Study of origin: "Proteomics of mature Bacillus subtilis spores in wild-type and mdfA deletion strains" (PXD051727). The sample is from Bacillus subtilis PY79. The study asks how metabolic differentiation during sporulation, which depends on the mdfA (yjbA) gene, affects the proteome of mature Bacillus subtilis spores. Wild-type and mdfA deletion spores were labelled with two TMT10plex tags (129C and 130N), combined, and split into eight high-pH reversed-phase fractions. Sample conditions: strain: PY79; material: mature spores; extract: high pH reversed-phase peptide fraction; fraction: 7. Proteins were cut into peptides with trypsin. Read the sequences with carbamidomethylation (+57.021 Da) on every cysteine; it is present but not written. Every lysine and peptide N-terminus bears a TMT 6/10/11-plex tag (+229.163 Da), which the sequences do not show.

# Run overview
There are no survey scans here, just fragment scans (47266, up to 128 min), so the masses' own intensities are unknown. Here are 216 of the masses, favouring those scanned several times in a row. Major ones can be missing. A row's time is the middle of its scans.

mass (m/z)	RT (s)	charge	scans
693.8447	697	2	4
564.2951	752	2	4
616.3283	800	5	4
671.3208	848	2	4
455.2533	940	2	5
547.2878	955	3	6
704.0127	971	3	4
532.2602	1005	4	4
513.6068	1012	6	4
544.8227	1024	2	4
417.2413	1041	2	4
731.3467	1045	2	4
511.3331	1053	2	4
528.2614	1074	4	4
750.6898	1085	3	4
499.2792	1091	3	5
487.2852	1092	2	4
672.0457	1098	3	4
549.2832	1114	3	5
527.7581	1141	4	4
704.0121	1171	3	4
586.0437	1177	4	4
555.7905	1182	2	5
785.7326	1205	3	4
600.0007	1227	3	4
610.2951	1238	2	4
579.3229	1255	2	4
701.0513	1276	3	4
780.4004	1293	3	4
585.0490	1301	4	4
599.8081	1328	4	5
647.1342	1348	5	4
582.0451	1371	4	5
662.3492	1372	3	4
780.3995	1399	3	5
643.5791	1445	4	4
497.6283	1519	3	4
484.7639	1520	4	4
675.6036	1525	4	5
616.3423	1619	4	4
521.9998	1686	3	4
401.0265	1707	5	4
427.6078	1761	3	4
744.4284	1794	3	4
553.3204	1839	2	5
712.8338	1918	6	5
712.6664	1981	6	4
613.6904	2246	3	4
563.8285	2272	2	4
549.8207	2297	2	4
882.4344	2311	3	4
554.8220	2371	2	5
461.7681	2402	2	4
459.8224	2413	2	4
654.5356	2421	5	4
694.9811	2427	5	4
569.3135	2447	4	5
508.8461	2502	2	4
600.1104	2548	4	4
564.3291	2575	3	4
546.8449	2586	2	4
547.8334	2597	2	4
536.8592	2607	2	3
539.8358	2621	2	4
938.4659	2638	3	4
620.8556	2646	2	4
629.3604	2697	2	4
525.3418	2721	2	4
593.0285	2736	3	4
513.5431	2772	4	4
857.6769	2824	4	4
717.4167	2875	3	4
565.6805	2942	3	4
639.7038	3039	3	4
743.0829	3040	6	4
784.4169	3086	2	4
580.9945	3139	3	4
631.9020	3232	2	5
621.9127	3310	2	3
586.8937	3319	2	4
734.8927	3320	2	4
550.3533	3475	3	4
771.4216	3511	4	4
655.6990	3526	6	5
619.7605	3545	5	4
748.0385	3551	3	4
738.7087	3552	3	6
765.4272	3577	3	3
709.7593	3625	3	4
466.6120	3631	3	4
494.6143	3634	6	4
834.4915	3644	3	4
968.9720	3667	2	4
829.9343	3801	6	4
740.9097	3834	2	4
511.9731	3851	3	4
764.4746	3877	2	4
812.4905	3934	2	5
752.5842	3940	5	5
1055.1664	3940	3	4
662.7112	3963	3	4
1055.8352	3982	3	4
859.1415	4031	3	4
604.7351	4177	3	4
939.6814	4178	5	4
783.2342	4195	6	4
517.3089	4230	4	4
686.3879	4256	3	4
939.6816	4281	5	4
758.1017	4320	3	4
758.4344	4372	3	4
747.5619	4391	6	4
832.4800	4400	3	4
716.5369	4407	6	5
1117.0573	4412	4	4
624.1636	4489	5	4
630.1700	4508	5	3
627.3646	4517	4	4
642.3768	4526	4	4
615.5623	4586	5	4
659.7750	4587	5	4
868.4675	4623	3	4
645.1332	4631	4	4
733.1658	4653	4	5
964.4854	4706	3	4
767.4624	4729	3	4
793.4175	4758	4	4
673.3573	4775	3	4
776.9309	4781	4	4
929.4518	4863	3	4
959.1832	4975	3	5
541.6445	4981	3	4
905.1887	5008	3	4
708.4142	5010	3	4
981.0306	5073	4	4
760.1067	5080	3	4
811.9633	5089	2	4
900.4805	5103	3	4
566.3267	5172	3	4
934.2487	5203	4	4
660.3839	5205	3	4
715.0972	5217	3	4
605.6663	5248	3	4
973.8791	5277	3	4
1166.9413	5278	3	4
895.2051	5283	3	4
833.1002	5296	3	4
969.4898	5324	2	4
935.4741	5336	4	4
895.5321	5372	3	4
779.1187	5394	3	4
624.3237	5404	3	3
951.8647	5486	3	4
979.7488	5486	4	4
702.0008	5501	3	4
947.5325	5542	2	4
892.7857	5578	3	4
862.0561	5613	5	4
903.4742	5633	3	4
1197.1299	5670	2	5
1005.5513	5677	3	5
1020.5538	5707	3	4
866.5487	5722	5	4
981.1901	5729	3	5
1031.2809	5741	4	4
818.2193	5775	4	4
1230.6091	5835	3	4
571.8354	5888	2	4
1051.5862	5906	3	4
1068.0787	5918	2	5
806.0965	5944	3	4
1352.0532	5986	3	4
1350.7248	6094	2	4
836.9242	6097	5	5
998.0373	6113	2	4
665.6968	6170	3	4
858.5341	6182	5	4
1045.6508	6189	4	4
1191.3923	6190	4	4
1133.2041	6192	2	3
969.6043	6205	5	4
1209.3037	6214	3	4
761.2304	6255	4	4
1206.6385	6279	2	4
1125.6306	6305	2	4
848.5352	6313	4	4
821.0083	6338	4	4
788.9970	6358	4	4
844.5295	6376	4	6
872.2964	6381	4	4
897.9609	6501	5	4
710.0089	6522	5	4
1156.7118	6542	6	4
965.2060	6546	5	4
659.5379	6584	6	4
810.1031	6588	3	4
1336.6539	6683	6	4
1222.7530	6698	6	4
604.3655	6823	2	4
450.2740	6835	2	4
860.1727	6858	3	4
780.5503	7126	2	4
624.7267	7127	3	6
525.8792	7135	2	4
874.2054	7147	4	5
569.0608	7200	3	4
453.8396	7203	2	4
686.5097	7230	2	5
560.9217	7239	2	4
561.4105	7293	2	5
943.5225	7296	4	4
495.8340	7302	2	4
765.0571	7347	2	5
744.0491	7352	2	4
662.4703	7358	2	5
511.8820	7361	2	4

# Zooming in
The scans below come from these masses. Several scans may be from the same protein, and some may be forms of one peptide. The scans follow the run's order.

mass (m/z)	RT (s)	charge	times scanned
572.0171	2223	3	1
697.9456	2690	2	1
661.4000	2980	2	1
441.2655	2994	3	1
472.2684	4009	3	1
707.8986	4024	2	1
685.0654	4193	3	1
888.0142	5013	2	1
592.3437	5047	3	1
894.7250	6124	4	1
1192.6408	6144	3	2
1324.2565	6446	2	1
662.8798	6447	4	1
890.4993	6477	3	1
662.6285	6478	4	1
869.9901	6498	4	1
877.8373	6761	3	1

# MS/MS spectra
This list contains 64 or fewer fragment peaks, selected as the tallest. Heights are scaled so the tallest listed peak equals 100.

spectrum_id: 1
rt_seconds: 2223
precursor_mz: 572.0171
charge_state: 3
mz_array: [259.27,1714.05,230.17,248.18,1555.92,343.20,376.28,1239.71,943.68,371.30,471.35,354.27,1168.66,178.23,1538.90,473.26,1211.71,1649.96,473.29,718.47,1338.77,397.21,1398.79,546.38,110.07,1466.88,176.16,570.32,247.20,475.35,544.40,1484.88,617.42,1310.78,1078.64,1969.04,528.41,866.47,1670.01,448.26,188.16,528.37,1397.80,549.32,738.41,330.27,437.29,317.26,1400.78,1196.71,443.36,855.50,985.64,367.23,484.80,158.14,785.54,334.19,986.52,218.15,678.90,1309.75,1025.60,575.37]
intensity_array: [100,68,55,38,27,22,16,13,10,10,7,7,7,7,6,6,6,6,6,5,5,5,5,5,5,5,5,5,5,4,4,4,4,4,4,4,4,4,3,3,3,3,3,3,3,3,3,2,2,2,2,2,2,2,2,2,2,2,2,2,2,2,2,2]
Top candidate: SNRPAQLTAAVK, 0.90
Source protein: Uncharacterized protein YwpF (ywpF, P94588)
Marked peaks: 376.28 y1 | 475.35 y2 | 546.38 y3 | 617.42 y4 | 718.47 y5 | 549.32 b8(2+) | 1168.66 b9 | 1239.71 b10 | 1338.77 b11 | 528.37 y3-H2O | 570.32 b3-NH3 | 334.19 b4-NH3(2+) | 738.41 b5-NH3 | 866.47 b6-NH3 | 1211.71 a10 | 1310.78 a11 | 1714.05 parent | 230.17 whole tag

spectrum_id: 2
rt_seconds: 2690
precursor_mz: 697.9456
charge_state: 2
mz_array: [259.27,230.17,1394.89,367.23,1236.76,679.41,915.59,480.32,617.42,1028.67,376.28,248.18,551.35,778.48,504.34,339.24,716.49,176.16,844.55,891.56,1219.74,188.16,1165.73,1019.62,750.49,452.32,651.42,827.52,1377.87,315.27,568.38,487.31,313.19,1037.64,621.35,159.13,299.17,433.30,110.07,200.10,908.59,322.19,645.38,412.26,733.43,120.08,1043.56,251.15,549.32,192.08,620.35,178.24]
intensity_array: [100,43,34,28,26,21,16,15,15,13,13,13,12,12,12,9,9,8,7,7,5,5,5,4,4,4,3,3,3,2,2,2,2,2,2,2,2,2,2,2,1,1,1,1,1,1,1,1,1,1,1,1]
Top candidate: HLAQVLQK, 0.99
Source protein: Diacylglycerol kinase (dagK, O31502)
Marked peaks: 376.28 y1 | 504.34 y2 | 617.42 y3 | 716.49 y4 | 844.55 y5 | 915.59 y6 | 1028.67 y7 | 367.23 b1 | 480.32 b2 | 551.35 b3 | 679.41 b4 | 778.48 b5 | 891.56 b6 | 1019.62 b7 | 487.31 y2-NH3 | 827.52 y5-NH3 | 339.24 a1 | 452.32 a2 | 651.42 a4 | 750.49 a5 | 1394.89 parent | 200.10 int AQ | 299.17 int AQV | 313.19 int LAQ | 412.26 int LAQV | 110.07 imm(H) | 230.17 whole tag

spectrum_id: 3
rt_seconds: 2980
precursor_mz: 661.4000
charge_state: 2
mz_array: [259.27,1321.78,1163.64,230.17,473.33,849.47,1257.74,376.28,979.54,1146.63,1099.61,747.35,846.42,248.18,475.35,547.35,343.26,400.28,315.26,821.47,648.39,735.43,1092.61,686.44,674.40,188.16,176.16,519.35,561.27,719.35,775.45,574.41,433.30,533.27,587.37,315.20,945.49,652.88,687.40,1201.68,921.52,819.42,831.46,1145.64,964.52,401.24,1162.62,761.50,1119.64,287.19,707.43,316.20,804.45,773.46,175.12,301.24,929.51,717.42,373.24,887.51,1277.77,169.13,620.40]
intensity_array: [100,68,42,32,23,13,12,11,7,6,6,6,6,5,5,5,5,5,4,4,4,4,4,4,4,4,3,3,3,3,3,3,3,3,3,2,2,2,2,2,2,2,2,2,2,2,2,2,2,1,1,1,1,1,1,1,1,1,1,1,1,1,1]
Top candidate: LGFTSNPK, 0.99
Source protein: Uncharacterized protein YnbB (ynbB, P94479)
Marked peaks: 376.28 y1 | 473.33 y2 | 587.37 y3 | 674.40 y4 | 775.45 y5 | 979.54 y7 | 343.26 b1 | 400.28 b2 | 547.35 b3 | 648.39 b4 | 735.43 b5 | 849.47 b6 | 717.42 b5-H2O | 831.46 b6-H2O | 315.26 a1 | 519.35 a3 | 620.40 a4 | 707.43 a5 | 821.47 a6 | 652.88 parent-NH3(2+) | 230.17 whole tag

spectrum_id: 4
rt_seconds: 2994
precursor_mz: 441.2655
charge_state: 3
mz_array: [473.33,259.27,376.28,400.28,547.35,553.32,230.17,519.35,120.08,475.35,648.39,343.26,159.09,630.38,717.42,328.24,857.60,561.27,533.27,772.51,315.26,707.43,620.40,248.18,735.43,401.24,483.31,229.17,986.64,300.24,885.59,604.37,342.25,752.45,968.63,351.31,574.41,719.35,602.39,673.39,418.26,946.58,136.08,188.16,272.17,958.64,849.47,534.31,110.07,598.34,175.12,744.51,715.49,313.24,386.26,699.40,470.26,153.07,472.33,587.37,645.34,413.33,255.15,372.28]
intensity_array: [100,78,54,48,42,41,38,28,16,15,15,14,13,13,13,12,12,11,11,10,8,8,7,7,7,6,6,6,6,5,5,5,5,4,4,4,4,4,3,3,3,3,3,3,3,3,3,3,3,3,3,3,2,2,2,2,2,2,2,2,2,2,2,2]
The same neutral mass as scan 3, in a different charge state and at about the same time. Shared peaks include that scan's b2, b3, b4, b5, b6, y1, y2 and y3.
Top candidate: LGFTSNPK, 0.99
Source protein: Uncharacterized protein YnbB (ynbB, P94479)
Marked peaks: 376.28 y1 | 473.33 y2 | 587.37 y3 | 343.26 b1 | 400.28 b2 | 547.35 b3 | 648.39 b4 | 735.43 b5 | 849.47 b6 | 630.38 b4-H2O | 717.42 b5-H2O | 315.26 a1 | 372.28 a2 | 519.35 a3 | 620.40 a4 | 707.43 a5 | 120.08 imm(F) | 230.17 whole tag

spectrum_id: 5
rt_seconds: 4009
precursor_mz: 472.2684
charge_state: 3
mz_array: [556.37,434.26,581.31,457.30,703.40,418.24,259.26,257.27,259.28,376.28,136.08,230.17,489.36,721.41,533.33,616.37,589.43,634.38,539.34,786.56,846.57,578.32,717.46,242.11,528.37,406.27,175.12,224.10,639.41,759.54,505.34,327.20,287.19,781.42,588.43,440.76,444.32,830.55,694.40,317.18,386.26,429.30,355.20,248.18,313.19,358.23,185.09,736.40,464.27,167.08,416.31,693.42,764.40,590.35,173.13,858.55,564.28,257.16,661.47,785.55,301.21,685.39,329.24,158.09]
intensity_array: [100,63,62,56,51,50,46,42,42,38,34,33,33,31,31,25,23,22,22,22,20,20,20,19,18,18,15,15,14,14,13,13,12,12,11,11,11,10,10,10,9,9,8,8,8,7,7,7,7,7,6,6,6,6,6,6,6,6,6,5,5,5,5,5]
Top candidate: GFVTSLYGSVR, 0.99
Source protein: Uncharacterized MFS-type transporter YitG (yitG, Q796Q1)
Marked peaks: 175.12 y1 | 418.24 y4 | 581.31 y5 | 694.40 y6 | 781.42 y7 | 287.19 b1 | 434.26 b2 | 533.33 b3 | 634.38 b4 | 721.41 b5 | 158.09 y1-NH3 | 257.16 y2-NH3 | 564.28 y5-NH3 | 764.40 y7-NH3 | 616.37 b4-H2O | 703.40 b5-H2O | 406.27 a2 | 505.34 a3 | 693.42 a5 | 136.08 imm(Y) | 230.17 whole tag

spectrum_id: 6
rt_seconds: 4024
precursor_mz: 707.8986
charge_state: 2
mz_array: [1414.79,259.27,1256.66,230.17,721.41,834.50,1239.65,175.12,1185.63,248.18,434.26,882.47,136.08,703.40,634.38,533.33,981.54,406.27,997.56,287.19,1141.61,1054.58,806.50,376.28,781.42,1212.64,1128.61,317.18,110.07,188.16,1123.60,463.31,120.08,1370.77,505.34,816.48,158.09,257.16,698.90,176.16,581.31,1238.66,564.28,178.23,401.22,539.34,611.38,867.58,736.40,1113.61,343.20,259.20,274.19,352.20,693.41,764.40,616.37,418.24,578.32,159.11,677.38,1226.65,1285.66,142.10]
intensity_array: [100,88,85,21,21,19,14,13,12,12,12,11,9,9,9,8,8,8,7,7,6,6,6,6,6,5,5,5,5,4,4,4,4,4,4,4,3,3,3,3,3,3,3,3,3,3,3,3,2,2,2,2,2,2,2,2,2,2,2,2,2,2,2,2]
Same neutral mass as scan 5, in a different charge state and at about the same time. Shared peaks include that scan's b2, b3, b4, b5, y1, y4, y5 and y7.
Top candidate: GFVTSLYGSVR, 0.99
Source protein: Uncharacterized MFS-type transporter YitG (yitG, Q796Q1)
Marked peaks: 175.12 y1 | 274.19 y2 | 418.24 y4 | 581.31 y5 | 781.42 y7 | 882.47 y8 | 981.54 y9 | 1128.61 y10 | 287.19 b1 | 434.26 b2 | 533.33 b3 | 634.38 b4 | 721.41 b5 | 834.50 b6 | 997.56 b7 | 1054.58 b8 | 1141.61 b9 | 158.09 y1-NH3 | 257.16 y2-NH3 | 401.22 y4-NH3 | 564.28 y5-NH3 | 764.40 y7-NH3 | 616.37 b4-H2O | 703.40 b5-H2O | 816.48 b6-H2O | 1123.60 b9-H2O | 259.20 a1 | 406.27 a2 | 505.34 a3 | 693.41 a5 | 806.50 a6 | 1113.61 a9 | 698.90 parent-H2O(2+) | 1414.79 parent | 120.08 imm(F) | 136.08 imm(Y) | 230.17 whole tag

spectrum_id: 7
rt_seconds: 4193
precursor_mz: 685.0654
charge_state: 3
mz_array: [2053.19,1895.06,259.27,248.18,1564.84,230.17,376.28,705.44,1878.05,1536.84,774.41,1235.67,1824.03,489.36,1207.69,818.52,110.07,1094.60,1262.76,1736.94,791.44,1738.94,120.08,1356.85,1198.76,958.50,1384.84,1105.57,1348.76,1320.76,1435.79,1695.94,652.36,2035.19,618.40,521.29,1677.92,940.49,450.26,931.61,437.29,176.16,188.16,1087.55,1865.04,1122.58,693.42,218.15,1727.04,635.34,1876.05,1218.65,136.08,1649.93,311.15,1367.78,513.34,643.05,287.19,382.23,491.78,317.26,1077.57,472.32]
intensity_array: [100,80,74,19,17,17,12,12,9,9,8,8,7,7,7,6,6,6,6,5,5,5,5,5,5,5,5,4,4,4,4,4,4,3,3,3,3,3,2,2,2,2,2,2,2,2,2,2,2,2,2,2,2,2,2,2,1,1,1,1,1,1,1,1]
Top candidate: GYANRPSFLISEIK, 0.99
Source protein: Uncharacterized protein YnbB (ynbB, P94479)
Marked peaks: 376.28 y1 | 489.36 y2 | 618.40 y3 | 705.44 y4 | 818.52 y5 | 931.61 y6 | 1262.76 y9 | 287.19 b1 | 450.26 b2 | 521.29 b3 | 635.34 b4 | 791.44 b5 | 1235.67 b9 | 1348.76 b10 | 1435.79 b11 | 1564.84 b12 | 1677.92 b13 | 774.41 b5-NH3 | 958.50 b7-NH3 | 1105.57 b8-NH3 | 1218.65 b9-NH3 | 1207.69 a9 | 1320.76 a10 | 1536.84 a12 | 1649.93 a13 | 2053.19 parent | 120.08 imm(F) | 136.08 imm(Y) | 230.17 whole tag

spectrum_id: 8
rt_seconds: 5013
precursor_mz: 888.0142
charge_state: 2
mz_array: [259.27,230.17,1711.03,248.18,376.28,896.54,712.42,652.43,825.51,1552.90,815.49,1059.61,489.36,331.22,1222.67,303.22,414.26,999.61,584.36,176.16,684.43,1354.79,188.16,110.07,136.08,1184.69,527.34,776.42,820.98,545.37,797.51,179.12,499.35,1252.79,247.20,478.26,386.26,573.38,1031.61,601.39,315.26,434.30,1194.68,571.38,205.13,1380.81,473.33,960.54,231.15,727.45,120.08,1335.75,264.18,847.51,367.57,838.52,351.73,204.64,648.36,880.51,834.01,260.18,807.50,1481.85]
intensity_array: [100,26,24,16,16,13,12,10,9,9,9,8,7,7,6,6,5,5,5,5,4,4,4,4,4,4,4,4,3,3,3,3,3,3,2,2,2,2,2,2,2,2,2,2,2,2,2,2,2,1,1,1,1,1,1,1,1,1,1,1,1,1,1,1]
Top candidate: TM(+15.99)LGQLAYYLK, 0.99
Source protein: Diacylglycerol kinase (dagK, O31502)
Marked peaks: 376.28 y1 | 489.36 y2 | 652.43 y3 | 815.49 y4 | 999.61 y6 | 1184.69 y8 | 331.22 b1 | 478.26 b2 | 648.36 b4 | 776.42 b5 | 960.54 b7 | 1380.81 y10-CH4SO | 414.26 b2-CH4SO | 527.34 b3-CH4SO | 584.36 b4-CH4SO | 712.42 b5-CH4SO | 825.51 b6-CH4SO | 896.54 b7-CH4SO | 1059.61 b8-CH4SO | 1222.67 b9-CH4SO | 1335.75 b10-CH4SO | 303.22 a1 | 136.08 imm(Y) | 230.17 whole tag

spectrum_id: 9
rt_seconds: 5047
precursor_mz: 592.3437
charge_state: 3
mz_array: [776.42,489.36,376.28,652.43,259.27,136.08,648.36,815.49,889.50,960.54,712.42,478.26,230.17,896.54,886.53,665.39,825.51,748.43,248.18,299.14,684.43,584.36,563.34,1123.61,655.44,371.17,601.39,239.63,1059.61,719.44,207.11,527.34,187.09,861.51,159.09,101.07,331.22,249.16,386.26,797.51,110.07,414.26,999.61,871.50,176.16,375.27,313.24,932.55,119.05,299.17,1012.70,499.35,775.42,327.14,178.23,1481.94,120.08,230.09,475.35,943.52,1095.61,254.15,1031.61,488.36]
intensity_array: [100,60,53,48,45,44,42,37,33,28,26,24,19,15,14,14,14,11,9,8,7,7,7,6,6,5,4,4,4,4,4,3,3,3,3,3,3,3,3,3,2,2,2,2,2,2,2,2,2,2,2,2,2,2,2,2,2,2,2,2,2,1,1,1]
The same neutral mass as scan 8, in a different charge state. Recurring here: scan 8's b4, b5, b7, y1, y2, y3, y4 and y6.
Top candidate: TM(+15.99)LGQLAYYLK, 0.99
Source protein: Diacylglycerol kinase (dagK, O31502)
Marked peaks: 376.28 y1 | 489.36 y2 | 652.43 y3 | 815.49 y4 | 886.53 y5 | 999.61 y6 | 331.22 b1 | 478.26 b2 | 648.36 b4 | 776.42 b5 | 889.50 b6 | 960.54 b7 | 1123.61 b8 | 414.26 b2-CH4SO | 527.34 b3-CH4SO | 584.36 b4-CH4SO | 712.42 b5-CH4SO | 825.51 b6-CH4SO | 871.50 b6-H2O | 896.54 b7-CH4SO | 943.52 b7-NH3 | 1059.61 b8-CH4SO | 563.34 a3 | 748.43 a5 | 861.51 a6 | 932.55 a7 | 1095.61 a8 | 299.14 int YY-CO | 299.17 int LGQ | 327.14 int YY | 101.07 imm(Q) | 136.08 imm(Y) | 230.17 whole tag

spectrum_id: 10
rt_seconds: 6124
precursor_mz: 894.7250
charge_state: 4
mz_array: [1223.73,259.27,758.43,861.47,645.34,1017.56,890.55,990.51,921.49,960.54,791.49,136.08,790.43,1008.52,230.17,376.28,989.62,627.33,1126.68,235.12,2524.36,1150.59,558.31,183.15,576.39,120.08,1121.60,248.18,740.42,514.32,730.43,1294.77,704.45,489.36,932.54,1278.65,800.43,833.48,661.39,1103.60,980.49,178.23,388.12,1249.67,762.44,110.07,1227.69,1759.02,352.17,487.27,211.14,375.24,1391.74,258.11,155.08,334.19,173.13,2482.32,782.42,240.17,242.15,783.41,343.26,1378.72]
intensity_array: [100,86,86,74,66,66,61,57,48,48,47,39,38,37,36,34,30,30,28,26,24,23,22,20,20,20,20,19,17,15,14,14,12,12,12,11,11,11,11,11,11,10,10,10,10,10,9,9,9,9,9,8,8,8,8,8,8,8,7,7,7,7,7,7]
Top candidate: EAGASLYSLQEM(+15.99)YQGFFLAPHVVSQSLK at M+1, 0.98
Source protein: Uncharacterized protein YnbB (ynbB, P94479)
Marked peaks: 376.28 y1 | 489.36 y2 | 576.39 y3 | 704.45 y4 | 791.49 y5 | 890.55 y6 | 989.62 y7 | 1126.68 y8 | 1223.73 y9 | 1294.77 y10 | 1759.02 y14 | 487.27 b3 | 558.31 b4 | 645.34 b5 | 758.43 b6 | 921.49 b7 | 1008.52 b8 | 1121.60 b9 | 1249.67 b10 | 1378.72 b11 | 627.33 b5-H2O | 740.42 b6-H2O | 990.51 b8-H2O | 1103.60 b9-H2O | 730.43 a6 | 235.12 int PH | 242.15 int LQ | 258.11 int QE | 334.19 int PHV | 352.17 int GFF | 110.07 imm(H) | 120.08 imm(F) | 136.08 imm(Y) | 230.17 whole tag

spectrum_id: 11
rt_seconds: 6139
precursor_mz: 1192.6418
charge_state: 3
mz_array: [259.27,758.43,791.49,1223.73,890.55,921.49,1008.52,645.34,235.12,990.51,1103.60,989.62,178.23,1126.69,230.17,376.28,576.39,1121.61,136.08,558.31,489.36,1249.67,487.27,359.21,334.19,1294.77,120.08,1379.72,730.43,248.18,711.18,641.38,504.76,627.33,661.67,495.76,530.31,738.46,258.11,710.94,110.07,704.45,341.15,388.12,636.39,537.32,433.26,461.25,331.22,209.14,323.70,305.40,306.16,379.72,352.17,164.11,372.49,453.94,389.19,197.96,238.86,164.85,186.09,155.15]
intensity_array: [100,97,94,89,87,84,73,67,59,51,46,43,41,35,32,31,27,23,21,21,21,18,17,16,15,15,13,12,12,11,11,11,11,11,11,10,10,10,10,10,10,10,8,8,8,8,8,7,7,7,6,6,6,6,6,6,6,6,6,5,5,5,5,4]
Top candidate: EAGASLYSLQEM(+15.99)YQGFFLAPHVVSQSLK at M+1, 0.85; else something else, 0.15
Source protein: Uncharacterized protein YnbB (ynbB, P94479)
Marked peaks: 376.28 y1 | 489.36 y2 | 576.39 y3 | 704.45 y4 | 791.49 y5 | 890.55 y6 | 989.62 y7 | 1126.69 y8 | 1223.73 y9 | 1294.77 y10 | 359.21 b1 | 487.27 b3 | 558.31 b4 | 645.34 b5 | 758.43 b6 | 921.49 b7 | 1008.52 b8 | 1121.61 b9 | 1249.67 b10 | 627.33 b5-H2O | 990.51 b8-H2O | 1103.60 b9-H2O | 331.22 a1 | 530.31 a4 | 730.43 a6 | 186.09 int QG | 235.12 int PH | 258.11 int QE | 306.16 int APH | 334.19 int PHV | 352.17 int GFF | 433.26 int PHVV | 110.07 imm(H) | 120.08 imm(F) | 136.08 imm(Y) | 230.17 whole tag

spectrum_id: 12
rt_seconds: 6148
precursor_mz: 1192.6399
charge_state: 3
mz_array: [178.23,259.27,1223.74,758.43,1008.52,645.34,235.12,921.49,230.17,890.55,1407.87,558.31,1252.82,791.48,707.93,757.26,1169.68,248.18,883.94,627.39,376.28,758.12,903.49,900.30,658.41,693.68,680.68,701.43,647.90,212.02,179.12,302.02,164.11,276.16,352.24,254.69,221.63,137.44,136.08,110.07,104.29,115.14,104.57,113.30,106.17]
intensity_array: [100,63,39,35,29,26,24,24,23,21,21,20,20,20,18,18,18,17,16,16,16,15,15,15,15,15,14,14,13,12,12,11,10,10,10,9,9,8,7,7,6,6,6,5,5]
Top candidate: EAGASLYSLQEM(+15.99)YQGFFLAPHVVSQSLK at M+1, 0.85; else something else, 0.15
Source protein: Uncharacterized protein YnbB (ynbB, P94479)
Marked peaks: 376.28 y1 | 791.48 y5 | 890.55 y6 | 1223.74 y9 | 647.90 y10(2+) | 1407.87 y11 | 558.31 b4 | 645.34 b5 | 758.43 b6 | 921.49 b7 | 1008.52 b8 | 903.49 b7-H2O | 110.07 imm(H) | 136.08 imm(Y) | 230.17 whole tag

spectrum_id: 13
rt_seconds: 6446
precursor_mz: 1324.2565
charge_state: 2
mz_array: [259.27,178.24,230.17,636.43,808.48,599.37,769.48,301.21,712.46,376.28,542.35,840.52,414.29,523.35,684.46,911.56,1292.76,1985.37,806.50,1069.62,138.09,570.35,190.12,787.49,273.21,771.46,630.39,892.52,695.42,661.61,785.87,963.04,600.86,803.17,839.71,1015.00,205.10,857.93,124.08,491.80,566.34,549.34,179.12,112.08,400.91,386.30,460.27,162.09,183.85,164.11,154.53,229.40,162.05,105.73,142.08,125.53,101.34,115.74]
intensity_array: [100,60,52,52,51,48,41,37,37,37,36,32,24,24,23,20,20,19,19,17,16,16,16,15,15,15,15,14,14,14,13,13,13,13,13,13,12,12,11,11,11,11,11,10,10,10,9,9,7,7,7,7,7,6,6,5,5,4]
Top candidate: ALQGIGAAGTGPIAM(+15.99)ALTGDLFK, 0.90
Source protein: Uncharacterized MFS-type transporter YitG (yitG, Q796Q1)
Marked peaks: 376.28 y1 | 523.35 y2 | 636.43 y3 | 808.48 y5 | 301.21 b1 | 414.29 b2 | 542.35 b3 | 599.37 b4 | 712.46 b5 | 769.48 b6 | 840.52 b7 | 911.56 b8 | 1069.62 b10 | 273.21 a1 | 386.30 a2 | 684.46 a5 | 230.17 whole tag

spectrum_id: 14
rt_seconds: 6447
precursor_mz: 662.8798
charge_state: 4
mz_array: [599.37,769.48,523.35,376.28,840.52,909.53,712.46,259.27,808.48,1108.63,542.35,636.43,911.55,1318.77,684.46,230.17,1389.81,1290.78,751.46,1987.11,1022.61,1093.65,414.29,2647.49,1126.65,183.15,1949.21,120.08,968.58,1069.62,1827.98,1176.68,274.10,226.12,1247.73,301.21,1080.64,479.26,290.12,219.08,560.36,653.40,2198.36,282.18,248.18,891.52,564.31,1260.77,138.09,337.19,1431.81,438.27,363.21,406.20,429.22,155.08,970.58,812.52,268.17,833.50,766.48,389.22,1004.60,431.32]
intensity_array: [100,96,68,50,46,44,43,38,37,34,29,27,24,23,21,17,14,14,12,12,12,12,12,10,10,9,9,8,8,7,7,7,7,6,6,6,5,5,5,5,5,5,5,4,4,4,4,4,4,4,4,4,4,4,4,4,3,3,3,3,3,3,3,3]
Top candidate: ALQGIGAAGTGPIAM(+15.99)ALTGDLFK at M+1, 0.95
Source protein: Uncharacterized MFS-type transporter YitG (yitG, Q796Q1)
Marked peaks: 376.28 y1 | 523.35 y2 | 636.43 y3 | 751.46 y4 | 808.48 y5 | 909.53 y6 | 1022.61 y7 | 1093.65 y8 | 301.21 b1 | 414.29 b2 | 542.35 b3 | 599.37 b4 | 712.46 b5 | 769.48 b6 | 840.52 b7 | 911.55 b8 | 968.58 b9 | 1069.62 b10 | 1126.65 b11 | 891.52 y6-H2O | 1004.60 y7-H2O | 1176.68 y9-CH4SO | 1247.73 y10-CH4SO | 1108.63 b11-H2O | 1318.77 b13-H2O | 1389.81 b14-H2O | 684.46 a5 | 812.52 a7 | 2647.49 parent | 155.08 int GP | 219.08 int AM(+15.99) | 268.17 int GPI | 274.10 int TGD | 282.18 int PIA | 290.12 int AM(+15.99)A | 429.22 int PIAM(+15.99) | 120.08 imm(F) | 230.17 whole tag

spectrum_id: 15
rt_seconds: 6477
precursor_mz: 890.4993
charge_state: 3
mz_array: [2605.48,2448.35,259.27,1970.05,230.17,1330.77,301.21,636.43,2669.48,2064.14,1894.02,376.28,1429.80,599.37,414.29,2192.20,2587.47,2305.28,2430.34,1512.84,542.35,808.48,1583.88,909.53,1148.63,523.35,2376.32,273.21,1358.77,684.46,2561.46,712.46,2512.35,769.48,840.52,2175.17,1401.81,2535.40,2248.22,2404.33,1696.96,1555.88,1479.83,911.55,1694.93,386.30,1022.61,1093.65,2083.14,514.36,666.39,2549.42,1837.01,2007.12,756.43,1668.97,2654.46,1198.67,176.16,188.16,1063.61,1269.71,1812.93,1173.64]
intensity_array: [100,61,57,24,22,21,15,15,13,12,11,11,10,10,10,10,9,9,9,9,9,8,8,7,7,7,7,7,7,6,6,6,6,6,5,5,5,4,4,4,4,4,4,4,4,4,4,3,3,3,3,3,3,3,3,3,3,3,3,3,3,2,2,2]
Top candidate: no peptide assigned

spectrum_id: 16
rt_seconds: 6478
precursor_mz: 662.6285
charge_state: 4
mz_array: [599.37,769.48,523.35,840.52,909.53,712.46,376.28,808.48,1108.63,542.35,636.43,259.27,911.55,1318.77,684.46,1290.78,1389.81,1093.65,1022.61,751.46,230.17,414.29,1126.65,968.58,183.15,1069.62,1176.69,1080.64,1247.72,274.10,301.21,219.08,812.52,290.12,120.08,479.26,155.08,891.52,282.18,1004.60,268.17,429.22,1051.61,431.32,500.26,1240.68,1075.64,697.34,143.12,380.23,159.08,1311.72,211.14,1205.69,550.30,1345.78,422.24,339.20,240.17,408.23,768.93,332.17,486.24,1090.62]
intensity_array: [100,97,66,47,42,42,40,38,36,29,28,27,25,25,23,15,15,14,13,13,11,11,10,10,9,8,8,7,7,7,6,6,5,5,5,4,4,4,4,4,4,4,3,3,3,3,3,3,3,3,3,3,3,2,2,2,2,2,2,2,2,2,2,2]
The same neutral mass as scan 13, in a different charge state. Recurring here: that scan's b6, b7, b8, b10, y1, y2, y3 and y5.
Top candidate: ALQGIGAAGTGPIAM(+15.99)ALTGDLFK, 0.99
Source protein: Uncharacterized MFS-type transporter YitG (yitG, Q796Q1)
Marked peaks: 376.28 y1 | 523.35 y2 | 636.43 y3 | 751.46 y4 | 808.48 y5 | 909.53 y6 | 1022.61 y7 | 1093.65 y8 | 1240.68 y9 | 1311.72 y10 | 301.21 b1 | 414.29 b2 | 542.35 b3 | 599.37 b4 | 712.46 b5 | 769.48 b6 | 840.52 b7 | 911.55 b8 | 968.58 b9 | 1069.62 b10 | 1126.65 b11 | 891.52 y6-H2O | 1004.60 y7-H2O | 1075.64 y8-H2O | 1176.69 y9-CH4SO | 1247.72 y10-CH4SO | 1051.61 b10-H2O | 1108.63 b11-H2O | 1205.69 b12-H2O | 1318.77 b13-H2O | 1389.81 b14-H2O | 684.46 a5 | 812.52 a7 | 155.08 int GP | 159.08 int GT | 183.15 int PI-CO | 211.14 int PI | 219.08 int AM(+15.99) | 268.17 int GPI | 274.10 int TGD | 282.18 int PIA | 290.12 int AM(+15.99)A | 332.17 int IAM(+15.99) | 339.20 int GPIA | 429.22 int PIAM(+15.99) | 500.26 int PIAM(+15.99)A | 120.08 imm(F) | 230.17 whole tag

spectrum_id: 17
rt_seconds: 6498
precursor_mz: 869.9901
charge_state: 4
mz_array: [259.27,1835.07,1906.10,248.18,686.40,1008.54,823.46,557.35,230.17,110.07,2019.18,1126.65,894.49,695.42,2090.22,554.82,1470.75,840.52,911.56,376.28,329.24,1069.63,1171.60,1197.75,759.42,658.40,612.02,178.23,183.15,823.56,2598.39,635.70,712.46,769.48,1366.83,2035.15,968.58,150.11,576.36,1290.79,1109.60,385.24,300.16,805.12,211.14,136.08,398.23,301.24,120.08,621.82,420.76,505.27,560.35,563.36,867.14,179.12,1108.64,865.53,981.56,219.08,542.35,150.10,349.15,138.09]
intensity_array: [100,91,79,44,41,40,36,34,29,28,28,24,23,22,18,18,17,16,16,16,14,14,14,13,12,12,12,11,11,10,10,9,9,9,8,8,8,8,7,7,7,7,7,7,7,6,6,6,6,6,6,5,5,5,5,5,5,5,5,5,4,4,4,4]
Compared with scan 13, the neutral mass is about 829.43 Da heavier. Recurring here: scan 13's b3, b5, b6, b7, b8, b10 and y1.
Top candidate: ALQGIGAAGTGPIAM(+15.99)ALTGDLFKGAQESK, 0.90
Source protein: Uncharacterized MFS-type transporter YitG (yitG, Q796Q1)
Marked peaks: 376.28 y1 | 542.35 b3 | 712.46 b5 | 769.48 b6 | 840.52 b7 | 911.56 b8 | 968.58 b9 | 1069.63 b10 | 1126.65 b11 | 1108.64 b11-H2O | 120.08 imm(F) | 230.17 whole tag

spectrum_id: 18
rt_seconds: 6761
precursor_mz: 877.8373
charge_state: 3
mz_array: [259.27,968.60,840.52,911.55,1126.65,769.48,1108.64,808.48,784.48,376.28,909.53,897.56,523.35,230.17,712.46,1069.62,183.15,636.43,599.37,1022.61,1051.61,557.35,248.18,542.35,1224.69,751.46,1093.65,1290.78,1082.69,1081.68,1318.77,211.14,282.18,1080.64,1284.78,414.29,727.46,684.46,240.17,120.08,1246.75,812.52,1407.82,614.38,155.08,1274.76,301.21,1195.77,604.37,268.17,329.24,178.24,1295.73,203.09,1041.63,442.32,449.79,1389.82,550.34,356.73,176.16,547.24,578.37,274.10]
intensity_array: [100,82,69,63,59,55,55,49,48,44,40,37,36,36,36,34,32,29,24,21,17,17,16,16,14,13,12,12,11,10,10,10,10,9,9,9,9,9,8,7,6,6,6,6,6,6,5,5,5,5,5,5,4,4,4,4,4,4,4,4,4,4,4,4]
Relative to scan 16, the neutral mass is about 15.99 Da lighter. Recurring here: that scan's y1, y2, y3, y4, y5, y6, y7 and y8. Moved by the same mass: that scan's y9 to 1224.69, y10 to 1295.73.
Top candidate: ALQGIGAAGTGPIAMALTGDLFK, 0.99
Source protein: Uncharacterized MFS-type transporter YitG (yitG, Q796Q1)
Marked peaks: 376.28 y1 | 523.35 y2 | 636.43 y3 | 751.46 y4 | 808.48 y5 | 909.53 y6 | 1022.61 y7 | 1093.65 y8 | 1224.69 y9 | 1295.73 y10 | 301.21 b1 | 414.29 b2 | 542.35 b3 | 599.37 b4 | 712.46 b5 | 769.48 b6 | 840.52 b7 | 911.55 b8 | 1069.62 b10 | 1126.65 b11 | 1407.82 b14 | 1051.61 b10-H2O | 1108.64 b11-H2O | 1318.77 b13-H2O | 1389.82 b14-H2O | 684.46 a5 | 812.52 a7 | 1041.63 a10 | 155.08 int GP | 183.15 int PI-CO | 203.09 int AM | 211.14 int PI | 268.17 int GPI | 274.10 int TGD | 282.18 int PIA | 120.08 imm(F) | 230.17 whole tag

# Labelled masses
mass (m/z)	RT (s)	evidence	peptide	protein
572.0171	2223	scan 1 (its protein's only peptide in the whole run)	SNRPAQLTAAVK	ywpF (rests on one peptide)
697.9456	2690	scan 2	HLAQVLQK	dagK
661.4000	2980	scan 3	LGFTSNPK	ynbB
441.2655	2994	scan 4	LGFTSNPK	ynbB
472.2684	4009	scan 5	GFVTSLYGSVR	yitG
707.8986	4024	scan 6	GFVTSLYGSVR	yitG
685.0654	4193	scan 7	GYANRPSFLISEIK	ynbB
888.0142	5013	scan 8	TM(+15.99)LGQLAYYLK	dagK
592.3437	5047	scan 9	TM(+15.99)LGQLAYYLK	dagK
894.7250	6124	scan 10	EAGASLYSLQEM(+15.99)YQGFFLAPHVVSQSLK at M+1	ynbB
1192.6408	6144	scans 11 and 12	EAGASLYSLQEM(+15.99)YQGFFLAPHVVSQSLK at M+1	ynbB
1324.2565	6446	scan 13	ALQGIGAAGTGPIAM(+15.99)ALTGDLFK	yitG
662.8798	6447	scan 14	ALQGIGAAGTGPIAM(+15.99)ALTGDLFK at M+1	yitG
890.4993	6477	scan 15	unknown	-
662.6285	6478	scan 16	ALQGIGAAGTGPIAM(+15.99)ALTGDLFK	yitG
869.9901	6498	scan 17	ALQGIGAAGTGPIAM(+15.99)ALTGDLFKGAQESK	yitG
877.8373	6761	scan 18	ALQGIGAAGTGPIAMALTGDLFK	yitG

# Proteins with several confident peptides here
- Scans 2, 8 and 9: 2 peptides of Diacylglycerol kinase (dagK, O31502). These scans cover residues 20-27 and 155-165 of its 303 residues.
- Scans 3, 4, 7, 10, 11 and 12: 3 peptides of Uncharacterized protein YnbB (ynbB, P94479). These scans cover residues 177-190, 269-296 and 308-315 of its 421 residues.
- Scans 5, 6, 13, 14, 16, 17 and 18: 3 peptides of Uncharacterized MFS-type transporter YitG (yitG, Q796Q1). These scans cover residues 111-139 and 343-353 of its 422 residues.